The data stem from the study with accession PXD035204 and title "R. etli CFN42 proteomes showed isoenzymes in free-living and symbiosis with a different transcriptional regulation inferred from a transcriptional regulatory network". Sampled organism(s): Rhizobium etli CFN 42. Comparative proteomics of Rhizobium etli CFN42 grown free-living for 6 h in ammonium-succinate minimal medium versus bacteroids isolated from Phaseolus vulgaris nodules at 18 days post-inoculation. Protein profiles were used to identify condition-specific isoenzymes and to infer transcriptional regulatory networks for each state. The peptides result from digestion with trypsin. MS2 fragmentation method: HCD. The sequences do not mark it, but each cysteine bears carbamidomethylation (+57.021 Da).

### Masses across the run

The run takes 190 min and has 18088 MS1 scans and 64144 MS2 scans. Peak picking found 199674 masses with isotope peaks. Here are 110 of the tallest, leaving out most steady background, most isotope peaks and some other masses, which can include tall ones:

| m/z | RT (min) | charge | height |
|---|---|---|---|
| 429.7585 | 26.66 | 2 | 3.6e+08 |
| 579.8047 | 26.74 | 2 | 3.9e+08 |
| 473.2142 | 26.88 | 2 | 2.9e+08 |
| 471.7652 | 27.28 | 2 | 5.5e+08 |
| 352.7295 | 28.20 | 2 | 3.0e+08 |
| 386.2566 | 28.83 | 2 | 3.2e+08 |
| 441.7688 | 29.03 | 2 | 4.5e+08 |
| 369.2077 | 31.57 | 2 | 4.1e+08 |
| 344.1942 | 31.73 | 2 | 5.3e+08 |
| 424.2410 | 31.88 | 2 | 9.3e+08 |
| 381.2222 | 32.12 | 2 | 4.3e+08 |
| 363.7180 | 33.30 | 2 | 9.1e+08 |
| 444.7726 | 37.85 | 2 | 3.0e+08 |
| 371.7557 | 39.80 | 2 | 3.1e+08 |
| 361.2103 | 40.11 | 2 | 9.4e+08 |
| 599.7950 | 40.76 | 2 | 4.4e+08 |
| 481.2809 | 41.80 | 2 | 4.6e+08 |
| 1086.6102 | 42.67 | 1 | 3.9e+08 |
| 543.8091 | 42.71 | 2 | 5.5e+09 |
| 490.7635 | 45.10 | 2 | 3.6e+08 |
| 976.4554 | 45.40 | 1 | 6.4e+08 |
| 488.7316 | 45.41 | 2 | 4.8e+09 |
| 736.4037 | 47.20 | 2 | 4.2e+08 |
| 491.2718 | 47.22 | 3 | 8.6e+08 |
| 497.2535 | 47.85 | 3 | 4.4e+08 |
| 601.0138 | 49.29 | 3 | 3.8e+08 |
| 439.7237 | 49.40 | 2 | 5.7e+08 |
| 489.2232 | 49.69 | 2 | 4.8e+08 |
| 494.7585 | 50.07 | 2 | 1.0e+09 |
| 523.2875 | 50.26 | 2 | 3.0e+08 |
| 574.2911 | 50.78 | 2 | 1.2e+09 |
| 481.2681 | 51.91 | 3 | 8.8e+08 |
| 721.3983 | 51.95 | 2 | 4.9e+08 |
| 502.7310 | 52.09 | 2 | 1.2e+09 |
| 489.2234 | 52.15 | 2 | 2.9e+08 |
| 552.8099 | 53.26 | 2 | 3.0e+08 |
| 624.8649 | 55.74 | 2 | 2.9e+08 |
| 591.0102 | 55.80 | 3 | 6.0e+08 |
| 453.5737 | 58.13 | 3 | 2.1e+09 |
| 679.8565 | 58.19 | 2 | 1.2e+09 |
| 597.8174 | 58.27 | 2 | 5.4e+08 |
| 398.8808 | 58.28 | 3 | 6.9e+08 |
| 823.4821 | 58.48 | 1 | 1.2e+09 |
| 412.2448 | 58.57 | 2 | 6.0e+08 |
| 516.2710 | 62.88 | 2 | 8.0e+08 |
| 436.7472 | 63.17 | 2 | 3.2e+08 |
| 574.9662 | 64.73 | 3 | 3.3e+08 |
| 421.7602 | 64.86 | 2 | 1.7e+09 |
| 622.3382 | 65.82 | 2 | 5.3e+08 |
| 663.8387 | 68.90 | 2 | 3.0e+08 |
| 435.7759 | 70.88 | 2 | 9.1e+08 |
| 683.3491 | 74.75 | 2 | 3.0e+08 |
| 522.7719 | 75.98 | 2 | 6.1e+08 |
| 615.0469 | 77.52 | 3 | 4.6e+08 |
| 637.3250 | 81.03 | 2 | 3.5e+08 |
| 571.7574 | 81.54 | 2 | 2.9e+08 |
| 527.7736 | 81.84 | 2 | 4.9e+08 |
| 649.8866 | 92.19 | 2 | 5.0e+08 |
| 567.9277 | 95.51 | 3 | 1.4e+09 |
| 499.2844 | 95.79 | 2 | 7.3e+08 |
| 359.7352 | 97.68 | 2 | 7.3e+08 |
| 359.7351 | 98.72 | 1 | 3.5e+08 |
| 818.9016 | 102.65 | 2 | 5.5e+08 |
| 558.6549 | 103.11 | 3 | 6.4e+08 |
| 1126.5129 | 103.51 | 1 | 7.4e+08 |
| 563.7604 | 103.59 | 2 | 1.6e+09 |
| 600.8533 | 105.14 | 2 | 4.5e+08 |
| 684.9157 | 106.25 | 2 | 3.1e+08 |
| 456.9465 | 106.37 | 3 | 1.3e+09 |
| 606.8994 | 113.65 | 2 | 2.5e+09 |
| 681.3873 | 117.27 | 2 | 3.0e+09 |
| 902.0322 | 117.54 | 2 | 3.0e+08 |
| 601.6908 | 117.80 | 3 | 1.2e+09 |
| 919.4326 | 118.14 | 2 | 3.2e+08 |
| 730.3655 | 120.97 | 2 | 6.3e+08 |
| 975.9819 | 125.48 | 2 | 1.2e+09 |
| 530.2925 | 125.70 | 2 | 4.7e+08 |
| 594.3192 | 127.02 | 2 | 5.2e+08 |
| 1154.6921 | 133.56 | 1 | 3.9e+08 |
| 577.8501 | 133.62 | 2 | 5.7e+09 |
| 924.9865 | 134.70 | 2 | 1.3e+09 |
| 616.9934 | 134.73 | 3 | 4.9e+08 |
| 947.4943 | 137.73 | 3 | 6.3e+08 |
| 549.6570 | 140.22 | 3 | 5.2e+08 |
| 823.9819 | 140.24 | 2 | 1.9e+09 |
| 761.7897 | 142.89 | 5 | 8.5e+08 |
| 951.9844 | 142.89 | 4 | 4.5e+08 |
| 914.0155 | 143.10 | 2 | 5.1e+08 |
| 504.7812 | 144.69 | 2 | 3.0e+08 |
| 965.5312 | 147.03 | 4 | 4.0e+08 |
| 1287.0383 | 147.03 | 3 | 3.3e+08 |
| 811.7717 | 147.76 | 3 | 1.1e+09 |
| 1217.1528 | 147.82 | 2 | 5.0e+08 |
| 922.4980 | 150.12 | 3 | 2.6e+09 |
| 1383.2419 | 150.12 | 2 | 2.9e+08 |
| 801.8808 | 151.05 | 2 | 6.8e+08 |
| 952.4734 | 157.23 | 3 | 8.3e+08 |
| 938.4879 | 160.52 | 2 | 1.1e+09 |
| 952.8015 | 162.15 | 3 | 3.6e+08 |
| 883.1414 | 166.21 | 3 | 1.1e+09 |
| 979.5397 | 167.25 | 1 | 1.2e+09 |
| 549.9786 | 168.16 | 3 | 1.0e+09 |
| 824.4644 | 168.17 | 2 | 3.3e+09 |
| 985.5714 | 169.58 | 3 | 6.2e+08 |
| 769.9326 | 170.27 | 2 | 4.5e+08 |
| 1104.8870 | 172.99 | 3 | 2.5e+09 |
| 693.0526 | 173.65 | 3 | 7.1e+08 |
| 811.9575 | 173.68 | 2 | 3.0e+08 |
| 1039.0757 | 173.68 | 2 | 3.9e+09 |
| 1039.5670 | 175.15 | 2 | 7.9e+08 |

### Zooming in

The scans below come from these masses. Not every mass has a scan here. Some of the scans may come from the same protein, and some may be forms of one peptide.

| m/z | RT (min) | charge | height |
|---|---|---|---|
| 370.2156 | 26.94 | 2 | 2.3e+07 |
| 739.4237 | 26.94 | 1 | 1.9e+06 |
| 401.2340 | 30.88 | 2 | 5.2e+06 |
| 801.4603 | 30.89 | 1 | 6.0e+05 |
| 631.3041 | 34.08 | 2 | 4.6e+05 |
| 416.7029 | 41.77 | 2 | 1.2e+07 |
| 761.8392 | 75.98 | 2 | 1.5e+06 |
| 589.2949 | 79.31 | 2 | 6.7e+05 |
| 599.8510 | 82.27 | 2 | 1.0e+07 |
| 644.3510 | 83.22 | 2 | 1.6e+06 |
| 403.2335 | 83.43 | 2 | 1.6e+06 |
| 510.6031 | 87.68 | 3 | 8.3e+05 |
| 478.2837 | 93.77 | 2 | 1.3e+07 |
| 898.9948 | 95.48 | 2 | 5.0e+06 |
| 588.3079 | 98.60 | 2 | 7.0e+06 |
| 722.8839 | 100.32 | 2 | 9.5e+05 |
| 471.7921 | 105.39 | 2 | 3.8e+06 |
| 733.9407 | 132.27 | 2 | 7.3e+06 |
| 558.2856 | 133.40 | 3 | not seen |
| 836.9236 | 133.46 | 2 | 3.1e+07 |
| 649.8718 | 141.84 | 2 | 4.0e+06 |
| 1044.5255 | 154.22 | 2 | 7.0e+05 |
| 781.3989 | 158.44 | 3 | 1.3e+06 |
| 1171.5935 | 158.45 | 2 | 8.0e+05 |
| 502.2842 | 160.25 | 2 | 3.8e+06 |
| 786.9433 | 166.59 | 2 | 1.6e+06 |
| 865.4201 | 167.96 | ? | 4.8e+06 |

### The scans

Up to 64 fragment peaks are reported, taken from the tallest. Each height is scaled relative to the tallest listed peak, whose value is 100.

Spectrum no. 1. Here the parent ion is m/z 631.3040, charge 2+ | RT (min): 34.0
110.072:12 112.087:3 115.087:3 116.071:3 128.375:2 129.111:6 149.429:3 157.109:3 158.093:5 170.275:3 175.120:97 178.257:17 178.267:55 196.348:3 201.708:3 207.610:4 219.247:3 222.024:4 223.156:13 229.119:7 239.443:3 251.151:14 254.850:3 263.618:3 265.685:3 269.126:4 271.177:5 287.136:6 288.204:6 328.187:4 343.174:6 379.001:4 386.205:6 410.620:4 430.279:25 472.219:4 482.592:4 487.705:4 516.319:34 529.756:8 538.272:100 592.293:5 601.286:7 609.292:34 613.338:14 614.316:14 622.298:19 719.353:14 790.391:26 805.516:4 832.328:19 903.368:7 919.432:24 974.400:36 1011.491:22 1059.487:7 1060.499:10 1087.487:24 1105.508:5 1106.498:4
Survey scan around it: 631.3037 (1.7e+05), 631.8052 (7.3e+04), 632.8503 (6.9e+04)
Candidate: ADREACEAALR
Reliability: 99%
From: Probable adenylate cyclase protein (RHE_CH02684, Q2K6T1)
Fragment ions: 112.087 [imm. R-NH3], 157.109 [y1-H2O], 158.093 [y1-NH3], 175.120 [y1], 263.618 [b5-NH3(2+)], 271.177 [y2-NH3], 288.204 [y2], 343.174 [b3], 430.279 [y4], 472.219 [b4], 487.705 [b9(2+)], 529.756 [y9-NH3(2+)], 538.272 [y9(2+)], 622.298 [precursor-H2O(2+)], 719.353 [y6], 790.391 [y7], 832.328 [b7], 903.368 [b8], 919.432 [y8], 974.400 [b9], 1059.487 [a10], 1087.487 [b10]

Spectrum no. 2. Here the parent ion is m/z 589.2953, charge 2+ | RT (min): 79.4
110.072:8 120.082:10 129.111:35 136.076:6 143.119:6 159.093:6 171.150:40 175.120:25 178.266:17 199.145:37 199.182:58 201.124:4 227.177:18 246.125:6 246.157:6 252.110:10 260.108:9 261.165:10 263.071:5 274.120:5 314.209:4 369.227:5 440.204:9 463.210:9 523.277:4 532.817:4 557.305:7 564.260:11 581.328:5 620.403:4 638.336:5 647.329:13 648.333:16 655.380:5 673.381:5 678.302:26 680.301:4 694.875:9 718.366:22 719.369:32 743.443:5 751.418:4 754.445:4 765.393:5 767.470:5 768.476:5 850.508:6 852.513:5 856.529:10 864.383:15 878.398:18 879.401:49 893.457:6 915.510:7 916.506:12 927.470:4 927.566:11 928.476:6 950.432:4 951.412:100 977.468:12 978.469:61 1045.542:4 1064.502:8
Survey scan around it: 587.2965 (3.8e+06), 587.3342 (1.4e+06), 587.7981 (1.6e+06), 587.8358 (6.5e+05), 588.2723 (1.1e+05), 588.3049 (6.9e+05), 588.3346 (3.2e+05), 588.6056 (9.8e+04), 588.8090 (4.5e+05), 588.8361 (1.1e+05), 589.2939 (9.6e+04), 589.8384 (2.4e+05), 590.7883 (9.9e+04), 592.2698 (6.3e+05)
Candidate: IISWNTGACR
Reliability: 99%
From: Blue-light-activated histidine kinase (RHE_PF00065, Q2JZM7)
Fragment ions: 159.093 [imm. W], 175.120 [y1], 199.182 [a2], 227.177 [b2], 274.120 [y5-NH3(2+)], 314.209 [b3], 463.210 [y4], 564.260 [y5], 678.302 [y6], 864.383 [y7], 951.412 [y8], 1064.502 [y9]

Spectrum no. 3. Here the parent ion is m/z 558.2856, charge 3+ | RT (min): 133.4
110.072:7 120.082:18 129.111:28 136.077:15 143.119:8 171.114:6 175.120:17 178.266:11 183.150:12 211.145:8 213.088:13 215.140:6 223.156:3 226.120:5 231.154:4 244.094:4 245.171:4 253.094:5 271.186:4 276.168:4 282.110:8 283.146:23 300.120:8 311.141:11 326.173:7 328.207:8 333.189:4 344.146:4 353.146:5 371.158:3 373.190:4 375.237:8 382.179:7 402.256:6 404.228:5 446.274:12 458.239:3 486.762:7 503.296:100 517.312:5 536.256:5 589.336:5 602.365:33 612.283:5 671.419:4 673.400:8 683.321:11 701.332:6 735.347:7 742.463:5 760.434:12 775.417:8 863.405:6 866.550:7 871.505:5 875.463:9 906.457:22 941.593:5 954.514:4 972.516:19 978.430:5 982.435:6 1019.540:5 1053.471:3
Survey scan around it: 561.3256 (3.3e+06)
Candidate: FYAATFPDSAVGAVTR
Reliability: 99%
From: Hypothetical conserved protein (RHE_CH02591, Q2K723)
Fragment ions: 120.082 [imm. F], 136.077 [imm. Y], 143.119 [int AV-CO], 171.114 [int AV], 175.120 [y1], 213.088 [int PD], 276.168 [y2], 282.110 [int PDS-H2O], 283.146 [a2], 300.120 [int PDS], 311.141 [b2], 371.158 [int PDSA], 375.237 [y3], 382.179 [b3], 446.274 [y4], 486.762 [y10(2+)], 503.296 [y5], 536.256 [b5-H2O], 602.365 [y6], 673.400 [y7], 683.321 [b6-H2O], 701.332 [b6], 760.434 [y8], 875.463 [y9], 954.514 [y10-H2O], 972.516 [y10], 982.435 [b9-H2O], 1053.471 [b10-H2O]

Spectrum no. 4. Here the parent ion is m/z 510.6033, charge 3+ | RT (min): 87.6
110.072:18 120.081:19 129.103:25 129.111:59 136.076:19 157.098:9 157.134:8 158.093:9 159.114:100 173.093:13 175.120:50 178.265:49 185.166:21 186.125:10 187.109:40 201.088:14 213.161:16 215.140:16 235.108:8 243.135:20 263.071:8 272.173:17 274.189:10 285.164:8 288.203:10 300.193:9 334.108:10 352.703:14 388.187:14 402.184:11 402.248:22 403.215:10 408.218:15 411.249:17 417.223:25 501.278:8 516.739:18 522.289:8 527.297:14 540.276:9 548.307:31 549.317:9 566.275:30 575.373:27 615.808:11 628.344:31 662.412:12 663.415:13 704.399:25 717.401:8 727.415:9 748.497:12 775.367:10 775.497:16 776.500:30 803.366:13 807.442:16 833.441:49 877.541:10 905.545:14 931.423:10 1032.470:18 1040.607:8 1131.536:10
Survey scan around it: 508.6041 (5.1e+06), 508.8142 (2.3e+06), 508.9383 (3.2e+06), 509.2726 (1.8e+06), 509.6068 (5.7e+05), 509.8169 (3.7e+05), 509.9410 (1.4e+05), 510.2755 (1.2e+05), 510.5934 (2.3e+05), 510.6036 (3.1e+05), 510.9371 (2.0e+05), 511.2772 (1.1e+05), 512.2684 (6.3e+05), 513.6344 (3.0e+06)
Candidate: SVLVVTNNYHMPR
Reliability: 99%
From: Hypothetical conserved protein (RHE_CH03804, Q2K3N4)
Fragment ions: 110.072 [imm. H], 136.076 [imm. Y], 158.093 [y1-NH3], 159.114 [a2], 175.120 [y1], 187.109 [b2], 272.173 [y2], 300.193 [b3], 403.215 [y3], 516.739 [y8(2+)], 540.276 [y4], 566.275 [y9(2+)], 615.808 [y10(2+)], 931.423 [y7], 1032.470 [y8], 1131.536 [y9]

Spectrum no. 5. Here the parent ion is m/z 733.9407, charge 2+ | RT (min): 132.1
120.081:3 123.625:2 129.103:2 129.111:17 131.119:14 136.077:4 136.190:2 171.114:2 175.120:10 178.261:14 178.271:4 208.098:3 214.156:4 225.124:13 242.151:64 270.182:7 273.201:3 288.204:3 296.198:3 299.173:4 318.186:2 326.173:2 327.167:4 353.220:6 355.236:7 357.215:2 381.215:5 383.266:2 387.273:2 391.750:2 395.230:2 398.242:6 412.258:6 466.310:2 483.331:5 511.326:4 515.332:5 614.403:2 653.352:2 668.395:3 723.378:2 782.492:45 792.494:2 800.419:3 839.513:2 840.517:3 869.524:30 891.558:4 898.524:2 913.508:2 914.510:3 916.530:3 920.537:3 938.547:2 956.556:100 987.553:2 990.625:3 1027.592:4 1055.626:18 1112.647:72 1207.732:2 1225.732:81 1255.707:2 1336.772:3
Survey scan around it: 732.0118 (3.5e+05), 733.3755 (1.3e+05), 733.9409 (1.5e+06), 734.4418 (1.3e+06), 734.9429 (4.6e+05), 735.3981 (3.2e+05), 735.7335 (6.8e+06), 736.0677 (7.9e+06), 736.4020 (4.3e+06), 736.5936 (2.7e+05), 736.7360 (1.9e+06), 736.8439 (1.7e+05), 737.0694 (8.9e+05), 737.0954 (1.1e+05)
Candidate: LQLGVSSPAVQVLR
Reliability: 99%
From: Peptidoglycan binding protein (Involved in cell wall degradation) (RHE_CH01507, Q2KA26)
Fragment ions: 171.114 [int LG], 175.120 [y1], 214.156 [a2], 225.124 [b2-NH3], 242.151 [b2], 270.182 [int LGV], 288.204 [y2], 299.173 [int QLG], 355.236 [b3], 357.215 [int LGVS], 387.273 [y3], 391.750 [y7(2+)], 395.230 [b4-NH3], 398.242 [int QLGV], 412.258 [b4], 483.331 [a5], 511.326 [b5], 515.332 [y4], 614.403 [y5], 668.395 [y13-H2O(2+)], 782.492 [y7], 869.524 [y8], 938.547 [y9-H2O], 956.556 [y9], 1055.626 [y10], 1112.647 [y11], 1207.732 [y12-H2O], 1225.732 [y12], 1336.772 [y13-NH3]

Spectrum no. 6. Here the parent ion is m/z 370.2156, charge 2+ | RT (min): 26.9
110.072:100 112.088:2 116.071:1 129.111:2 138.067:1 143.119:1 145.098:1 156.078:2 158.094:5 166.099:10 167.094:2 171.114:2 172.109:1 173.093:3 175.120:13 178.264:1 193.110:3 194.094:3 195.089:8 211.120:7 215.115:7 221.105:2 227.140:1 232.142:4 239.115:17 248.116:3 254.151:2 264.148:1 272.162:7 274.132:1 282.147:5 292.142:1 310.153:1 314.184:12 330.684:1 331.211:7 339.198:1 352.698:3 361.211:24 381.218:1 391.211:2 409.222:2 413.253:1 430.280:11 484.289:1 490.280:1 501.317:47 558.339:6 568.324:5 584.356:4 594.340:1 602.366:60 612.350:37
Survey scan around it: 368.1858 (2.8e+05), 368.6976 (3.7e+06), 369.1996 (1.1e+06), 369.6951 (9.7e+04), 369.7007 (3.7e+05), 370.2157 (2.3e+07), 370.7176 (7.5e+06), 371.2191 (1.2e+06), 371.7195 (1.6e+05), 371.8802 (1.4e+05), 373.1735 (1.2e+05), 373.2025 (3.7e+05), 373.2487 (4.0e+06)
Candidate: HTAVVGR
Reliability: 99%
From: Peptidoglycan binding protein (Involved in cell wall degradation) (RHE_CH01507, Q2KA26)
Fragment ions: 110.072 [imm. H], 112.088 [imm. R-NH3], 143.119 [int AV-CO], 145.098 [int TA-CO], 158.094 [y1-NH3], 171.114 [int AV], 173.093 [int TA], 175.120 [y1], 211.120 [a2], 215.115 [y2-NH3], 221.105 [b2-H2O], 232.142 [y2], 239.115 [b2], 254.151 [int TAV-H2O], 272.162 [int TAV], 292.142 [b3-H2O], 310.153 [b3], 314.184 [y3-NH3], 331.211 [y3], 361.211 [precursor-H2O(2+)], 391.211 [b4-H2O], 409.222 [b4], 413.253 [y4-NH3], 430.280 [y4], 484.289 [y5-NH3], 490.280 [b5-H2O], 501.317 [y5], 584.356 [y6-H2O], 602.366 [y6]

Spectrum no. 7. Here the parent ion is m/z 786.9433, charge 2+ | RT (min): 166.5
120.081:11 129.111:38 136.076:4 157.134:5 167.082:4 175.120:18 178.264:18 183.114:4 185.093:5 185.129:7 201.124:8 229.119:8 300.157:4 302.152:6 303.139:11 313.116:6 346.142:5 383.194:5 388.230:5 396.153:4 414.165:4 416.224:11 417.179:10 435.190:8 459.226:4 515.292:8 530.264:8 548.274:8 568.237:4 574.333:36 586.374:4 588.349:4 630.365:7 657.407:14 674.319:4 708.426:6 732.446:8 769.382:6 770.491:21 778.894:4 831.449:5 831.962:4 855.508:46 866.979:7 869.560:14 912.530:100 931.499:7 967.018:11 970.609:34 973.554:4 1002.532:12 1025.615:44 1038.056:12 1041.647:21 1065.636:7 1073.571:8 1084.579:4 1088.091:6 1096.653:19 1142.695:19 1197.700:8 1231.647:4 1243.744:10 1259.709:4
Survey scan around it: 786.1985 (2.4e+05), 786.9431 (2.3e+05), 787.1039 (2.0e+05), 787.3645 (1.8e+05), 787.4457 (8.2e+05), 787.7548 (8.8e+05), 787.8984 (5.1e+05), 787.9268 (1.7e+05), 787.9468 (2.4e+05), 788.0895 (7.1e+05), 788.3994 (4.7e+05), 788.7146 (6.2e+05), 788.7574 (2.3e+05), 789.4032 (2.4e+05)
Candidate: LDFTAIGPAVNLVSR
Reliability: 99%
From: Probable adenylate cyclase protein (RHE_CH02684, Q2K6T1)
Fragment ions: 120.081 [imm. F], 175.120 [y1], 201.124 [a2], 229.119 [b2], 435.190 [int DFTA], 459.226 [b4-H2O], 530.264 [b5-H2O], 548.274 [b5], 588.349 [y5], 855.508 [y8], 912.530 [y9], 1025.615 [y10], 1096.653 [y11], 1197.700 [y12]

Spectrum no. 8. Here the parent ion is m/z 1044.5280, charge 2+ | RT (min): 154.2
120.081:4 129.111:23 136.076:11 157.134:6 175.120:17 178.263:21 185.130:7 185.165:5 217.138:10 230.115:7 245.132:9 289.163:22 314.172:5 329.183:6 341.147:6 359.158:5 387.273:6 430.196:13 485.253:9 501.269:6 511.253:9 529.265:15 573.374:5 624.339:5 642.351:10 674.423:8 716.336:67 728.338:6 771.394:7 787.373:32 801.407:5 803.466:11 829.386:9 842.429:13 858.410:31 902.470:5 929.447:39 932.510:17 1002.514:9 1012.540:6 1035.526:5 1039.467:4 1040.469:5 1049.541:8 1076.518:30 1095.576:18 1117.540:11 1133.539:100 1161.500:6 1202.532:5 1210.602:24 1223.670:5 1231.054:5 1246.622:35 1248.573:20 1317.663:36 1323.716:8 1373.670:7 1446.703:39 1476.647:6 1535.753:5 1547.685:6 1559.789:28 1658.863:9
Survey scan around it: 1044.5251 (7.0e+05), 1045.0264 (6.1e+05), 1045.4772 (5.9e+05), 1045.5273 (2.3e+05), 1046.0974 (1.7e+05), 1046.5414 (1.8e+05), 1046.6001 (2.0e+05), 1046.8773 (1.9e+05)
Candidate: AETGAVIEALGFAAAPQSDGGR
Reliability: 99%
From: Probable adenylate cyclase protein (RHE_CH02684, Q2K6T1)
Fragment ions: 120.081 [imm. F], 157.134 [int AL-CO], 175.120 [y1], 185.130 [int AL], 230.115 [int TGA], 289.163 [y3], 314.172 [int IEA], 329.183 [int TGAV], 341.147 [b4-H2O], 359.158 [b4], 430.196 [b5], 501.269 [a6], 511.253 [b6-H2O], 529.265 [b6], 624.339 [b7-H2O], 642.351 [b7], 716.336 [y7], 771.394 [b8], 787.373 [y8], 842.429 [b9], 858.410 [y9], 929.447 [y10], 1012.540 [b11], 1035.526 [precursor-H2O(2+)], 1076.518 [y11], 1133.539 [y12], 1246.622 [y13], 1317.663 [y14], 1446.703 [y15], 1559.789 [y16], 1658.863 [y17]

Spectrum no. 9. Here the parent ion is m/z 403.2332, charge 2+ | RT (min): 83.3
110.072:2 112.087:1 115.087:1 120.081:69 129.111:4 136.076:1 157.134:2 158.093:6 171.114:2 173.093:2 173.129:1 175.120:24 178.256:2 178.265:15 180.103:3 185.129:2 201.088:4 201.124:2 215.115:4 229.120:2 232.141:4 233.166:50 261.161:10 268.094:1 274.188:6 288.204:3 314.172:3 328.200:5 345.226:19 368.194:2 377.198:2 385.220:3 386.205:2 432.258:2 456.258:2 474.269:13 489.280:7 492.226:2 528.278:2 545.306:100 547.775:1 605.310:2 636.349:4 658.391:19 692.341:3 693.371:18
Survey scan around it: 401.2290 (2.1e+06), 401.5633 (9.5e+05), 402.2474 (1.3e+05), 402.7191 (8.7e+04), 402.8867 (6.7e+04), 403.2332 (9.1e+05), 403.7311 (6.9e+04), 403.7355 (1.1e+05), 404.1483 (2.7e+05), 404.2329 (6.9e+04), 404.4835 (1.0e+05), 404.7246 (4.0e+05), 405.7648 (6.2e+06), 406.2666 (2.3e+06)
Candidate: FLAELGR
Reliability: 98%
From: Probable adenylate cyclase protein (RHE_CH02684, Q2K6T1)
Fragment ions: 112.087 [imm. R-NH3], 120.081 [imm. F], 157.134 [int LA-CO], 158.093 [y1-NH3], 171.114 [int LG], 173.093 [int AE-CO], 175.120 [y1], 185.129 [int LA], 201.088 [int AE], 215.115 [y2-NH3], 232.141 [y2], 233.166 [a2], 261.161 [b2], 314.172 [int LAE], 328.200 [y3-NH3], 345.226 [y3], 456.258 [y4-H2O], 474.269 [y4], 528.278 [y5-NH3], 545.306 [y5], 658.391 [y6]

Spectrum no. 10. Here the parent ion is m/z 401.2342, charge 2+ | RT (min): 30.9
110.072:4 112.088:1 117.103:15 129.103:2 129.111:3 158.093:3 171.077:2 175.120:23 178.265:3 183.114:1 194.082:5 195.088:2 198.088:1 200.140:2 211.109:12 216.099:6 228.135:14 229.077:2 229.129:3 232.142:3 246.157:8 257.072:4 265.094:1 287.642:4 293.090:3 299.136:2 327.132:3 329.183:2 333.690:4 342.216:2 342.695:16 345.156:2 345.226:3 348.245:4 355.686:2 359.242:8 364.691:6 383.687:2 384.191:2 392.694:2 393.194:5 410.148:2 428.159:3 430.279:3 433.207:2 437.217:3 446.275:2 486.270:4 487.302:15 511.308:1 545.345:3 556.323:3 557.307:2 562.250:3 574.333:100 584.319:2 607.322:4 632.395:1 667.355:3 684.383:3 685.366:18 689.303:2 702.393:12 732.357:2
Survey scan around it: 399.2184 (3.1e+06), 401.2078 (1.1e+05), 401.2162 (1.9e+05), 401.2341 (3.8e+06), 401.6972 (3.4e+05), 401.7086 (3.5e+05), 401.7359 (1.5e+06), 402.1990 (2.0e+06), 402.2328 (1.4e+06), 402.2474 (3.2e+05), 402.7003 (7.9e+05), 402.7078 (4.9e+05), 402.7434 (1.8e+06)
Candidate: VQSGALAR
Reliability: 99%
From: Probable adenylate cyclase protein (RHE_CH02684, Q2K6T1)
Fragment ions: 112.088 [imm. R-NH3], 158.093 [y1-NH3], 175.120 [y1], 198.088 [int QS-H2O], 200.140 [a2], 211.109 [b2-NH3], 216.099 [int QS], 228.135 [b2], 229.129 [y2-NH3], 246.157 [y2], 329.183 [int SGAL], 342.216 [y3-NH3], 342.695 [y7-H2O(2+)], 359.242 [y3], 430.279 [y4], 487.302 [y5], 556.323 [y6-H2O], 557.307 [y6-NH3], 574.333 [y6], 684.383 [y7-H2O], 685.366 [y7-NH3], 702.393 [y7]

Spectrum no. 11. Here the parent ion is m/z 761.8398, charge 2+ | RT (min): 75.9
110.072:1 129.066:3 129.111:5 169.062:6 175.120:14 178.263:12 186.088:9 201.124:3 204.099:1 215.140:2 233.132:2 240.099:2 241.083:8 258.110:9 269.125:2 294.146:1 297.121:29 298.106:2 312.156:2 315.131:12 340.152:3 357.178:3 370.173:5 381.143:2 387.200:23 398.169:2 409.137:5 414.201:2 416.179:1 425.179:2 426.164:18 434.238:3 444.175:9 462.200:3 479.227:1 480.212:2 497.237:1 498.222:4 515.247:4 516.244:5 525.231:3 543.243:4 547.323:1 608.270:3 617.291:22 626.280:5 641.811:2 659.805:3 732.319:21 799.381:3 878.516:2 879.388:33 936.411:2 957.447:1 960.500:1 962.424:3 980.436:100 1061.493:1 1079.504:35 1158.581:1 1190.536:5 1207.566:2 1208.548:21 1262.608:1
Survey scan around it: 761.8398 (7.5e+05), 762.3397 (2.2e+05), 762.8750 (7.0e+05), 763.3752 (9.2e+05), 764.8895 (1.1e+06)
Candidate: EGQQ[Deamidated]VTFDTEPDR
Reliability: 99%
From: Cold shock protein (cspA4, Q2K744)
Fragment ions: 169.062 [b2-H2O], 175.120 [y1], 186.088 [int GQ], 201.124 [int VT], 258.110 [int QQ[Deamidated]], 297.121 [b3-H2O], 298.106 [b3-NH3], 315.131 [b3], 357.178 [int QQ[Deamidated]V], 370.173 [y3-NH3], 387.200 [y3], 414.201 [int GQQ[Deamidated]V], 416.179 [a4], 426.164 [b4-H2O], 444.175 [b4], 515.247 [a5], 516.244 [y4], 525.231 [b5-H2O], 543.243 [b5], 617.291 [y5], 626.280 [b6-H2O], 659.805 [y11-H2O(2+)], 732.319 [y6], 879.388 [y7], 962.424 [y8-H2O], 980.436 [y8], 1061.493 [y9-H2O], 1079.504 [y9], 1190.536 [y10-H2O], 1208.548 [y10]

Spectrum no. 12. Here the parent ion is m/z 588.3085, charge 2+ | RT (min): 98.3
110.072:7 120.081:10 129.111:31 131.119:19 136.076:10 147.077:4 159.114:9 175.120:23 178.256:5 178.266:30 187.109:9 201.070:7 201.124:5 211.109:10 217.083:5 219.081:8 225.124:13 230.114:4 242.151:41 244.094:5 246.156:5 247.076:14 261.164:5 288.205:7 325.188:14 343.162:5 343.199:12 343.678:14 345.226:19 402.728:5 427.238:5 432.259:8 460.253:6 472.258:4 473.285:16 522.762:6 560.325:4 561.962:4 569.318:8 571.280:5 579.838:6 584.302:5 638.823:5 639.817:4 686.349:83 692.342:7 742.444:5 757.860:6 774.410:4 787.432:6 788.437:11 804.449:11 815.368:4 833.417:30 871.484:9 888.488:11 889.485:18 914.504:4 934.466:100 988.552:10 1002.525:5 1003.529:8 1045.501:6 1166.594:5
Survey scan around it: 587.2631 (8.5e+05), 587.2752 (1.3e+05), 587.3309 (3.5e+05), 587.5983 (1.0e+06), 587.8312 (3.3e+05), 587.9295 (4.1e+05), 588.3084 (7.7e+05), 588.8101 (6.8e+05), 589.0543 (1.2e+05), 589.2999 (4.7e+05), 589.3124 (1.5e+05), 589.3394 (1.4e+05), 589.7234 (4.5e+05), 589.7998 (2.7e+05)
Candidate: LQTFPEDLGR
Reliability: 99%
From: Peptidoglycan binding protein (Involved in cell wall degradation) (RHE_CH01507, Q2KA26)
Fragment ions: 120.081 [imm. F], 175.120 [y1], 225.124 [b2-NH3], 230.114 [int QT], 242.151 [b2], 325.188 [b3-H2O], 343.199 [b3], 343.678 [y6(2+)], 345.226 [y3], 460.253 [y4], 472.258 [b4-H2O], 522.762 [y9-H2O(2+)], 571.280 [y5-H2O], 686.349 [y6], 833.417 [y7], 934.466 [y8], 1045.501 [y9-NH3]

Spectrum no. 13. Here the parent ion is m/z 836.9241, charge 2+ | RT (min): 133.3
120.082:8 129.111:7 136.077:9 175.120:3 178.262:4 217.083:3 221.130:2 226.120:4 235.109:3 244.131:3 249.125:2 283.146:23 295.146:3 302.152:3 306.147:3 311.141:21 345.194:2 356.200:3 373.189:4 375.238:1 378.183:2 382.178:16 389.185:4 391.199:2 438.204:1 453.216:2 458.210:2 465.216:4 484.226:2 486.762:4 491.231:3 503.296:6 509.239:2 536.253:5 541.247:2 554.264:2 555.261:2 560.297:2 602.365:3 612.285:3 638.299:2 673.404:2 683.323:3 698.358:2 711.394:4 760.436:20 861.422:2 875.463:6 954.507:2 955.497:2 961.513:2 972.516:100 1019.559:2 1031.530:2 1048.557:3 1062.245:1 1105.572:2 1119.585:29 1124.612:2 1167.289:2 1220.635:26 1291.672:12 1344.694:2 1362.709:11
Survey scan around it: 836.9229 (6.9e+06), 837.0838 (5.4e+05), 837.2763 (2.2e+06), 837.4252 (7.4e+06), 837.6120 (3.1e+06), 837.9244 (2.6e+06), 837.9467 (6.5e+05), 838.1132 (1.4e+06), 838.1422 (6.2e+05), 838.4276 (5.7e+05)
Same neutral mass as scan 3, in a different charge state and at about the same time. Shared peaks include that scan's y3, y5, y6, y7, y8, y9, y10 and y10(2+).
Candidate: FYAATFPDSAVGAVTR
Reliability: 99%
From: Hypothetical conserved protein (RHE_CH02591, Q2K723)
Fragment ions: 120.082 [imm. F], 136.077 [imm. Y], 175.120 [y1], 221.130 [int TF-CO], 226.120 [int AAT-H2O], 235.109 [int YA], 244.131 [int AAT], 249.125 [int TF], 283.146 [a2], 306.147 [int YAA], 311.141 [b2], 375.238 [y3], 382.178 [b3], 391.199 [int AATF], 453.216 [b4], 486.762 [y10(2+)], 503.296 [y5], 536.253 [b5-H2O], 554.264 [b5], 560.297 [y11(2+)], 602.365 [y6], 673.404 [y7], 683.323 [b6-H2O], 760.436 [y8], 875.463 [y9], 954.507 [y10-H2O], 955.497 [y10-NH3], 972.516 [y10], 1119.585 [y11], 1220.635 [y12], 1291.672 [y13], 1344.694 [y14-H2O], 1362.709 [y14]

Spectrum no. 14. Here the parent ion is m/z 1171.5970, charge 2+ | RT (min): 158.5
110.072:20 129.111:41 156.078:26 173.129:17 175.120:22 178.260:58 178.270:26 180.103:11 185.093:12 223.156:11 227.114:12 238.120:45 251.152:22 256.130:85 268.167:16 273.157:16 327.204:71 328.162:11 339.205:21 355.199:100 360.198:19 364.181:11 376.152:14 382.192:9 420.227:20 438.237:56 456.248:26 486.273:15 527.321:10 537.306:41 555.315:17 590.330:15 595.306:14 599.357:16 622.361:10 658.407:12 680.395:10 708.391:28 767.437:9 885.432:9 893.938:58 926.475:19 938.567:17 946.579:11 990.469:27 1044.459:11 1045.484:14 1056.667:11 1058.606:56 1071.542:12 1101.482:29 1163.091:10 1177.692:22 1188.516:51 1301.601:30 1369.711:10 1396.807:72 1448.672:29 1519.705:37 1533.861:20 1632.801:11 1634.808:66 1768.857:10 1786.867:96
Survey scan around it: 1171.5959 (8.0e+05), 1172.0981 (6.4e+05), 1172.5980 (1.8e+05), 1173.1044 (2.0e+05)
Candidate: HLMVNIPAAYVEAVEDGSVATR
Reliability: 90%
From: Peptidoglycan binding protein (Involved in cell wall degradation) (RHE_CH01507, Q2KA26)
Fragment ions: 110.072 [imm. H], 175.120 [y1], 223.156 [a2], 251.152 [b2], 364.181 [b3-H2O], 382.192 [b3], 590.330 [y6], 595.306 [b5], 680.395 [a6], 708.391 [b6], 1163.091 [precursor-NH3(2+)], 1634.808 [y16]

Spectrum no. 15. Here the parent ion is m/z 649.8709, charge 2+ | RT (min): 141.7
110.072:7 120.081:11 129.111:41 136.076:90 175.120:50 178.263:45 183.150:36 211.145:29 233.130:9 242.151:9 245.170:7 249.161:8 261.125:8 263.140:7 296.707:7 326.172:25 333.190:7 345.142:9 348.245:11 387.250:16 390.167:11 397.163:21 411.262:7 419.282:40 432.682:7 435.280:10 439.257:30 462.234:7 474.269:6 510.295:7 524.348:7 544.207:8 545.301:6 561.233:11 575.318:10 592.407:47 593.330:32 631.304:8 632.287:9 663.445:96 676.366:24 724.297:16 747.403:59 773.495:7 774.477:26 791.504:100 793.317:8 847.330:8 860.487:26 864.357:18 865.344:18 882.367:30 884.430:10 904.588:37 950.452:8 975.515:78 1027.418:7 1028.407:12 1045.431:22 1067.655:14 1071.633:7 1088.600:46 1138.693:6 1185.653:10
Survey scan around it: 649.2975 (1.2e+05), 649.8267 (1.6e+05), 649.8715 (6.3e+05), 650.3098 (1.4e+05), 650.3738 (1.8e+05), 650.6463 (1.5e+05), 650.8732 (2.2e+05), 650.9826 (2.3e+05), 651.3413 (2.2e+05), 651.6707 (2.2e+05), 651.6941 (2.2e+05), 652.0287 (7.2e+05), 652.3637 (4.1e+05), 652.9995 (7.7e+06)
Candidate: LPIDIATLETGR
Reliability: 99%
From: Adenosine 5'-phosphosulfate reductase (cysH, Q2KB47)
Fragment ions: 175.120 [y1], 183.150 [a2], 211.145 [b2], 326.172 [int PID], 333.190 [y3], 411.262 [a4], 439.257 [b4], 462.234 [y4], 510.295 [int PIDIA], 575.318 [y5], 593.330 [y11(2+)], 676.366 [y6], 747.403 [y7], 860.487 [y8], 975.515 [y9], 1088.600 [y10], 1185.653 [y11]

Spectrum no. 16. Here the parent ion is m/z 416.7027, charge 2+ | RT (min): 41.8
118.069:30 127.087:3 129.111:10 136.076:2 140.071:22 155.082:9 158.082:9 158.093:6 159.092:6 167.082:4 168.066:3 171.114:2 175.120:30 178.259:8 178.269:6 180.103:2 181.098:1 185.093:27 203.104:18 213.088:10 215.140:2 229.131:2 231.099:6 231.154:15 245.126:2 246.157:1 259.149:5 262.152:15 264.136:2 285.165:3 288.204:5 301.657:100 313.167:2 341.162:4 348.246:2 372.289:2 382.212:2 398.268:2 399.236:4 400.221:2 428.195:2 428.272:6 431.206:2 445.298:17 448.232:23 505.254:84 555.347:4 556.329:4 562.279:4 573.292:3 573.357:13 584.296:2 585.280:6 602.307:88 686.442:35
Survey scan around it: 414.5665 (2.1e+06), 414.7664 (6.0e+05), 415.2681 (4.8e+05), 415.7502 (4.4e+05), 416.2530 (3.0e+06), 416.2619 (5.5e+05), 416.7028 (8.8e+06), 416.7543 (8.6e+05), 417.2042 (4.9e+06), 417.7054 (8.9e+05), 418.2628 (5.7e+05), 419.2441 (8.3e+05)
Candidate: ETPGWSR
Reliability: 99%
From: Peptidoglycan binding protein (Involved in cell wall degradation) (RHE_CH01507, Q2KA26)
Fragment ions: 127.087 [int PG-CO], 155.082 [int PG], 158.093 [y1-NH3], 159.092 [imm. W], 175.120 [y1], 203.104 [a2], 213.088 [b2-H2O], 231.099 [b2], 245.126 [y2-NH3], 262.152 [y2], 301.657 [y5(2+)], 341.162 [int PGW], 428.195 [int PGWS], 431.206 [y3-NH3], 448.232 [y3], 505.254 [y4], 584.296 [y5-H2O], 585.280 [y5-NH3], 602.307 [y5]

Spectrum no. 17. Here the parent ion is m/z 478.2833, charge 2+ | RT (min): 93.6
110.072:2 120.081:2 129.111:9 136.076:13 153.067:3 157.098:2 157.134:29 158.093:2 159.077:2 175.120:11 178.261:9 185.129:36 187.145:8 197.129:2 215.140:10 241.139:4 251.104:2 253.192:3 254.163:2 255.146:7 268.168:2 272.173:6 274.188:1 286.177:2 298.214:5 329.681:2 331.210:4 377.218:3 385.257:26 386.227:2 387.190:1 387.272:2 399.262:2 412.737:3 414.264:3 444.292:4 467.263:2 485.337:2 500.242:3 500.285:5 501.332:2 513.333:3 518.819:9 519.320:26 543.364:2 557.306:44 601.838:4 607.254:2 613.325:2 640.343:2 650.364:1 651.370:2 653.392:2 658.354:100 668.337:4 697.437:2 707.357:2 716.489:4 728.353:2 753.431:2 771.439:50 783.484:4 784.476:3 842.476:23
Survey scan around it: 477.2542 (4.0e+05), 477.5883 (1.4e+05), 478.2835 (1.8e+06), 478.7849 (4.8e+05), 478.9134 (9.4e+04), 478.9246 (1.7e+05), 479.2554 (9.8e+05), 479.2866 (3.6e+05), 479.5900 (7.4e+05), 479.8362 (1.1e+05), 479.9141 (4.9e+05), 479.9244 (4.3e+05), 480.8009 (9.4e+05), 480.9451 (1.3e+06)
Candidate: LAITGDLPR
Reliability: 99%
From: Peptidoglycan binding protein (Involved in cell wall degradation) (RHE_CH01507, Q2KA26)
Fragment ions: 157.134 [a2], 158.093 [y1-NH3], 159.077 [int TG], 175.120 [y1], 185.129 [b2], 187.145 [int IT-CO], 197.129 [int IT-H2O], 215.140 [int IT], 254.163 [y2-H2O], 255.146 [y2-NH3], 268.168 [int AIT-H2O], 272.173 [y2], 286.177 [int AIT], 298.214 [b3], 329.681 [y6(2+)], 377.218 [y7-H2O(2+)], 385.257 [y3], 386.227 [y7(2+)], 387.190 [int ITGD], 399.262 [b4], 412.737 [y8-H2O(2+)], 500.285 [y4], 557.306 [y5], 640.343 [y6-H2O], 658.354 [y6], 753.431 [y7-H2O], 771.439 [y7], 842.476 [y8]

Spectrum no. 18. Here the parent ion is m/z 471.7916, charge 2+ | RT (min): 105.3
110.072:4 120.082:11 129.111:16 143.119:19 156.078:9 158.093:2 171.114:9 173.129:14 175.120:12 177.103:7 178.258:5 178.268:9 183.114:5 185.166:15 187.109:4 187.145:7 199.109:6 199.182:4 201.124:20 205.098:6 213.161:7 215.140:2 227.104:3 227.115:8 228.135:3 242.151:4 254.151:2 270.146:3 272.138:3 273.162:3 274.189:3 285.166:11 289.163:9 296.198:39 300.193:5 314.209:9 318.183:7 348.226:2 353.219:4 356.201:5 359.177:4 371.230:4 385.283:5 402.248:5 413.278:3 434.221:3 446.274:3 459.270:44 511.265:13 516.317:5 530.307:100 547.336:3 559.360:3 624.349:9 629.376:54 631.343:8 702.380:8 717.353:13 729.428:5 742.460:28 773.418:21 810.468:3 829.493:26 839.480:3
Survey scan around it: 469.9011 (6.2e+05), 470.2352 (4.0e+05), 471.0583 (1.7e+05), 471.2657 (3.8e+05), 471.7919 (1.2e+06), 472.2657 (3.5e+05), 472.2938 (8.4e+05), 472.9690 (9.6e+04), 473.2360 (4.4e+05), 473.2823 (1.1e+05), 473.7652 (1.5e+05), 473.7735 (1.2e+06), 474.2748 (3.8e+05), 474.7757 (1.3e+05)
Candidate: LSLVAGLGGR
Reliability: 99%
From: Adenosine 5'-phosphosulfate reductase (cysH, Q2KB47)
Fragment ions: 143.119 [int VA-CO], 158.093 [y1-NH3], 171.114 [int VA], 173.129 [a2], 175.120 [y1], 183.114 [b2-H2O], 185.166 [int LV-CO], 201.124 [b2], 213.161 [int LV], 228.135 [int VAG], 242.151 [int AGL], 272.138 [y3-NH3], 289.163 [y3], 296.198 [b3-H2O], 300.193 [int SLV], 314.209 [b3], 371.230 [int SLVA], 385.283 [a4], 402.248 [y4], 413.278 [b4], 459.270 [y5], 530.307 [y6], 629.376 [y7], 742.460 [y8], 829.493 [y9]

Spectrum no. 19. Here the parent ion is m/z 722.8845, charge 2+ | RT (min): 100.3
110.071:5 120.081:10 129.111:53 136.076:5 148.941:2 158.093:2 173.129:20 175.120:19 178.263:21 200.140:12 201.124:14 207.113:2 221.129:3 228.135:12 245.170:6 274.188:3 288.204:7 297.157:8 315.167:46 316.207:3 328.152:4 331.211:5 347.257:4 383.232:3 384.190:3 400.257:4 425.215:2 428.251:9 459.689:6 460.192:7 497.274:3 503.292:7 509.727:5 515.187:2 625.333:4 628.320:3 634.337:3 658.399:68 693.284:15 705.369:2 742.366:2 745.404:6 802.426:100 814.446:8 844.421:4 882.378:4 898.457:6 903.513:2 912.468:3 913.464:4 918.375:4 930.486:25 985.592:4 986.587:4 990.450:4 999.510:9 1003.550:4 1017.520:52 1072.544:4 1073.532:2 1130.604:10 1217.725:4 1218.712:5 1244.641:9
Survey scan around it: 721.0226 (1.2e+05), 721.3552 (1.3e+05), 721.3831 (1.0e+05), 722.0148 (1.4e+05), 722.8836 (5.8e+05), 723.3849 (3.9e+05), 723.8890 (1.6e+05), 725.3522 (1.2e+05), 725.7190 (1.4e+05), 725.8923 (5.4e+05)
Candidate: SINLSQPAMSAAVR
Reliability: 99%
From: Nod transcriptional regulator protein, LysR family (RHE_PD00318, Q8KKQ0)
Fragment ions: 158.093 [y1-NH3], 173.129 [a2], 175.120 [y1], 200.140 [int IN-CO], 201.124 [b2], 228.135 [int IN], 274.188 [y2], 297.157 [b3-H2O], 315.167 [b3], 384.190 [int SQPA], 400.257 [a4], 428.251 [b4], 497.274 [b5-H2O], 503.292 [y5], 625.333 [b6-H2O], 634.337 [y6], 705.369 [y7], 802.426 [y8], 912.468 [y9-H2O], 913.464 [y9-NH3], 930.486 [y9], 999.510 [y10-H2O], 1017.520 [y10], 1130.604 [y11], 1244.641 [y12]

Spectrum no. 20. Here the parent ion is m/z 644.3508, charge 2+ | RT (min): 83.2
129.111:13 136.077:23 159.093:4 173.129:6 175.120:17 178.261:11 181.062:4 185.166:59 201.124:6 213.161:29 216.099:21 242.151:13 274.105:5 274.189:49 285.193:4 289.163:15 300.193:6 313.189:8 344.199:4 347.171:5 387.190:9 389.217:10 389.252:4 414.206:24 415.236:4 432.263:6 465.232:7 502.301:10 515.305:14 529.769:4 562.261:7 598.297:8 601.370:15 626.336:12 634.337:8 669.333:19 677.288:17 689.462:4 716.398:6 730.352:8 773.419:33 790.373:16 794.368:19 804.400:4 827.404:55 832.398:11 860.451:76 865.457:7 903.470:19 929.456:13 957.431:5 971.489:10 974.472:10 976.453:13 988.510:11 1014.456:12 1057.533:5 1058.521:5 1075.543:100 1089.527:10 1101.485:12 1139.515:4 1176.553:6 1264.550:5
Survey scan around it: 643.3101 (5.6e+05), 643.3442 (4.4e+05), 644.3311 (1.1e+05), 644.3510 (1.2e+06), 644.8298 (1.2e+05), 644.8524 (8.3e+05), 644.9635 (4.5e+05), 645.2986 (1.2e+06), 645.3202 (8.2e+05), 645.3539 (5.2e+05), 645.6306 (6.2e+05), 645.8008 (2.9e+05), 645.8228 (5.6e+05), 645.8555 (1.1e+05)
Candidate: LVSQSGDVIDVR
Reliability: 99%
From: Hypothetical conserved protein (RHE_CH00623, Q2KCJ7)
Fragment ions: 175.120 [y1], 185.166 [a2], 213.161 [b2], 216.099 [int SQ], 274.189 [y2], 300.193 [b3], 389.217 [y3], 502.301 [y4], 601.370 [y5], 716.398 [y6], 773.419 [y7], 860.451 [y8], 971.489 [y9-NH3], 988.510 [y9], 1057.533 [y10-H2O], 1058.521 [y10-NH3], 1075.543 [y10]

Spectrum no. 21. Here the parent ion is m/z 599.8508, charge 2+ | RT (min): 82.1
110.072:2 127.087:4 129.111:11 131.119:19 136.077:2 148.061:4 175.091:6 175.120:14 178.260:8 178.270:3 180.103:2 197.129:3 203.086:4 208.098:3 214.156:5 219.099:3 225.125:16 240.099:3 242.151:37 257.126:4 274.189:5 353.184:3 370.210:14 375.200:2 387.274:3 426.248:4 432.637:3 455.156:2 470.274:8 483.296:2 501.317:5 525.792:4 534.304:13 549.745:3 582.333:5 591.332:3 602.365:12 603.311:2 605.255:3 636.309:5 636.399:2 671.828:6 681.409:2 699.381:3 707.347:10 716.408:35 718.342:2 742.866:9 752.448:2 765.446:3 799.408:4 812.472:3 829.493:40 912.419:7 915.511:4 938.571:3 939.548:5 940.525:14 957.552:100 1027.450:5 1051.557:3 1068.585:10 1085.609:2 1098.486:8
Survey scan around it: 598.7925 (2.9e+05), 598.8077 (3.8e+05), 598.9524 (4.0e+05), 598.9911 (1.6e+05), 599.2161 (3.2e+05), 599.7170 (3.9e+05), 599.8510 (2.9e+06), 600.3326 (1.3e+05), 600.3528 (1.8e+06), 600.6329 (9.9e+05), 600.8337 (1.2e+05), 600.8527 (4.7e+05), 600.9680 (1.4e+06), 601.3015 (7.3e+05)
Candidate: LQQLNTNLVR
Reliability: 99%
From: Peptidoglycan binding protein (Involved in cell wall degradation) (RHE_CH01507, Q2KA26)
Fragment ions: 175.120 [y1], 214.156 [a2], 225.125 [b2-NH3], 242.151 [b2], 257.126 [int QQ], 274.189 [y2], 353.184 [b3-NH3], 370.210 [b3], 387.274 [y3], 470.274 [y8-H2O(2+)], 483.296 [b4], 501.317 [y4], 534.304 [y9-H2O(2+)], 602.365 [y5], 699.381 [y6-NH3], 716.408 [y6], 812.472 [y7-NH3], 829.493 [y7], 939.548 [y8-H2O], 940.525 [y8-NH3], 957.552 [y8], 1068.585 [y9-NH3], 1085.609 [y9]

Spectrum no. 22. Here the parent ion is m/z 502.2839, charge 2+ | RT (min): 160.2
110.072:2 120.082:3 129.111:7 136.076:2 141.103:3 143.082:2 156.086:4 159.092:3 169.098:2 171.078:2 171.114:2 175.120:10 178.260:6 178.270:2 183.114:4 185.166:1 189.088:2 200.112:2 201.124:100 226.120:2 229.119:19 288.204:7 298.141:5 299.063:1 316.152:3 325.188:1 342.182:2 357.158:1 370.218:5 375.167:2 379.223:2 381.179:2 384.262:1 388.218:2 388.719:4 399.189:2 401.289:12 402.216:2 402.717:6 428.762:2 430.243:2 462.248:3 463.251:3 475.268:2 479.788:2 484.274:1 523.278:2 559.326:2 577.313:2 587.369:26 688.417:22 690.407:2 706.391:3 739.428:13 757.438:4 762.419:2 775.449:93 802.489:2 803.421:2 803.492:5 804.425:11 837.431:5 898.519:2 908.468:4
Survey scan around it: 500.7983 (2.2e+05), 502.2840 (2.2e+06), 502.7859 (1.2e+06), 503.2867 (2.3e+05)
Candidate: DLSTWLLR
Reliability: 99%
From: Peptidoglycan binding protein (Involved in cell wall degradation) (RHE_CH01507, Q2KA26)
Fragment ions: 159.092 [imm. W], 171.078 [int ST-H2O], 175.120 [y1], 189.088 [int ST], 201.124 [a2], 229.119 [b2], 288.204 [y2], 298.141 [b3-H2O], 316.152 [b3], 357.158 [int STW-H2O], 375.167 [int STW], 379.223 [y6-H2O(2+)], 384.262 [y3-NH3], 399.189 [b4-H2O], 401.289 [y3], 587.369 [y4], 688.417 [y5], 757.438 [y6-H2O], 775.449 [y6]

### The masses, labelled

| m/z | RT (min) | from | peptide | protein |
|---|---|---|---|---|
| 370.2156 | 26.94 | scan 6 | HTAVVGR | Peptidoglycan binding protein (Involved in cell wall degradation) (Q2KA26) |
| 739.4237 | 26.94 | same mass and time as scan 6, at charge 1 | HTAVVGR | Peptidoglycan binding protein (Involved in cell wall degradation) (Q2KA26) |
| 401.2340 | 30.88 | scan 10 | VQSGALAR | Probable adenylate cyclase protein (Q2K6T1) |
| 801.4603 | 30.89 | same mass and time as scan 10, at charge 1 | VQSGALAR | Probable adenylate cyclase protein (Q2K6T1) |
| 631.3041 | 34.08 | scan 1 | ADREACEAALR | Probable adenylate cyclase protein (Q2K6T1) |
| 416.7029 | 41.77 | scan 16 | ETPGWSR | Peptidoglycan binding protein (Involved in cell wall degradation) (Q2KA26) |
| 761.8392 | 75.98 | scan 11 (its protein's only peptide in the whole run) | EGQQ[Deamidated]VTFDTEPDR | cspA4 (rests on one peptide) |
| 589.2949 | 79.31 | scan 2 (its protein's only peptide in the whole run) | IISWNTGACR | Blue-light-activated histidine kinase (Q2JZM7) (rests on one peptide) |
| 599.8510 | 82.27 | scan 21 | LQQLNTNLVR | Peptidoglycan binding protein (Involved in cell wall degradation) (Q2KA26) |
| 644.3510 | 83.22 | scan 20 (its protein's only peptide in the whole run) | LVSQSGDVIDVR | Hypothetical conserved protein (Q2KCJ7) (rests on one peptide) |
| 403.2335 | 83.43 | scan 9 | FLAELGR | Probable adenylate cyclase protein (Q2K6T1) |
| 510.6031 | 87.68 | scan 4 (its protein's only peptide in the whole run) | SVLVVTNNYHMPR | Hypothetical conserved protein (Q2K3N4) (rests on one peptide) |
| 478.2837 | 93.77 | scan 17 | LAITGDLPR | Peptidoglycan binding protein (Involved in cell wall degradation) (Q2KA26) |
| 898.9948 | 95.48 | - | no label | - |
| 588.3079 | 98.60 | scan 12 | LQTFPEDLGR | Peptidoglycan binding protein (Involved in cell wall degradation) (Q2KA26) |
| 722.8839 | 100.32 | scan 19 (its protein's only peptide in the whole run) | SINLSQPAMSAAVR | Nod transcriptional regulator protein, LysR family (Q8KKQ0) (rests on one peptide) |
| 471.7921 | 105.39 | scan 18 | LSLVAGLGGR | cysH |
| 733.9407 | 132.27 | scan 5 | LQLGVSSPAVQVLR | Peptidoglycan binding protein (Involved in cell wall degradation) (Q2KA26) |
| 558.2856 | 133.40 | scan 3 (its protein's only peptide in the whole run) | FYAATFPDSAVGAVTR | Hypothetical conserved protein (Q2K723) (rests on one peptide) |
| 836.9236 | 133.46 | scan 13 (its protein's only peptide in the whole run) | FYAATFPDSAVGAVTR | Hypothetical conserved protein (Q2K723) (rests on one peptide) |
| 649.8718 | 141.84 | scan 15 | LPIDIATLETGR | cysH |
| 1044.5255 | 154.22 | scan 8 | AETGAVIEALGFAAAPQSDGGR | Probable adenylate cyclase protein (Q2K6T1) |
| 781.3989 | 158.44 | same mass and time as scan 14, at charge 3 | HLMVNIPAAYVEAVEDGSVATR | Peptidoglycan binding protein (Involved in cell wall degradation) (Q2KA26) |
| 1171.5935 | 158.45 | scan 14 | HLMVNIPAAYVEAVEDGSVATR | Peptidoglycan binding protein (Involved in cell wall degradation) (Q2KA26) |
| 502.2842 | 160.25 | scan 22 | DLSTWLLR | Peptidoglycan binding protein (Involved in cell wall degradation) (Q2KA26) |
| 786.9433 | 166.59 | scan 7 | LDFTAIGPAVNLVSR | Probable adenylate cyclase protein (Q2K6T1) |
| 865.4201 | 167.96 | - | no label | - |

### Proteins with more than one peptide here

- Scans 1, 7, 8, 9 and 10: 5 peptides of Probable adenylate cyclase protein (RHE_CH02684, Q2K6T1). These scans cover residues 23-29, 61-82, 163-170, 246-256 and 302-316 of its 365 residues.
- Scans 5, 6, 12, 14, 16, 17, 21 and 22: 8 peptides of Peptidoglycan binding protein (Involved in cell wall degradation) (RHE_CH01507, Q2KA26). These scans cover residues 106-119, 122-130, 177-196, 198-226 and 353-367 of its 433 residues.
- Scans 15 and 18: 2 peptides of Adenosine 5'-phosphosulfate reductase (cysH, Q2KB47). These scans cover residues 25-34 and 57-68 of its 245 residues.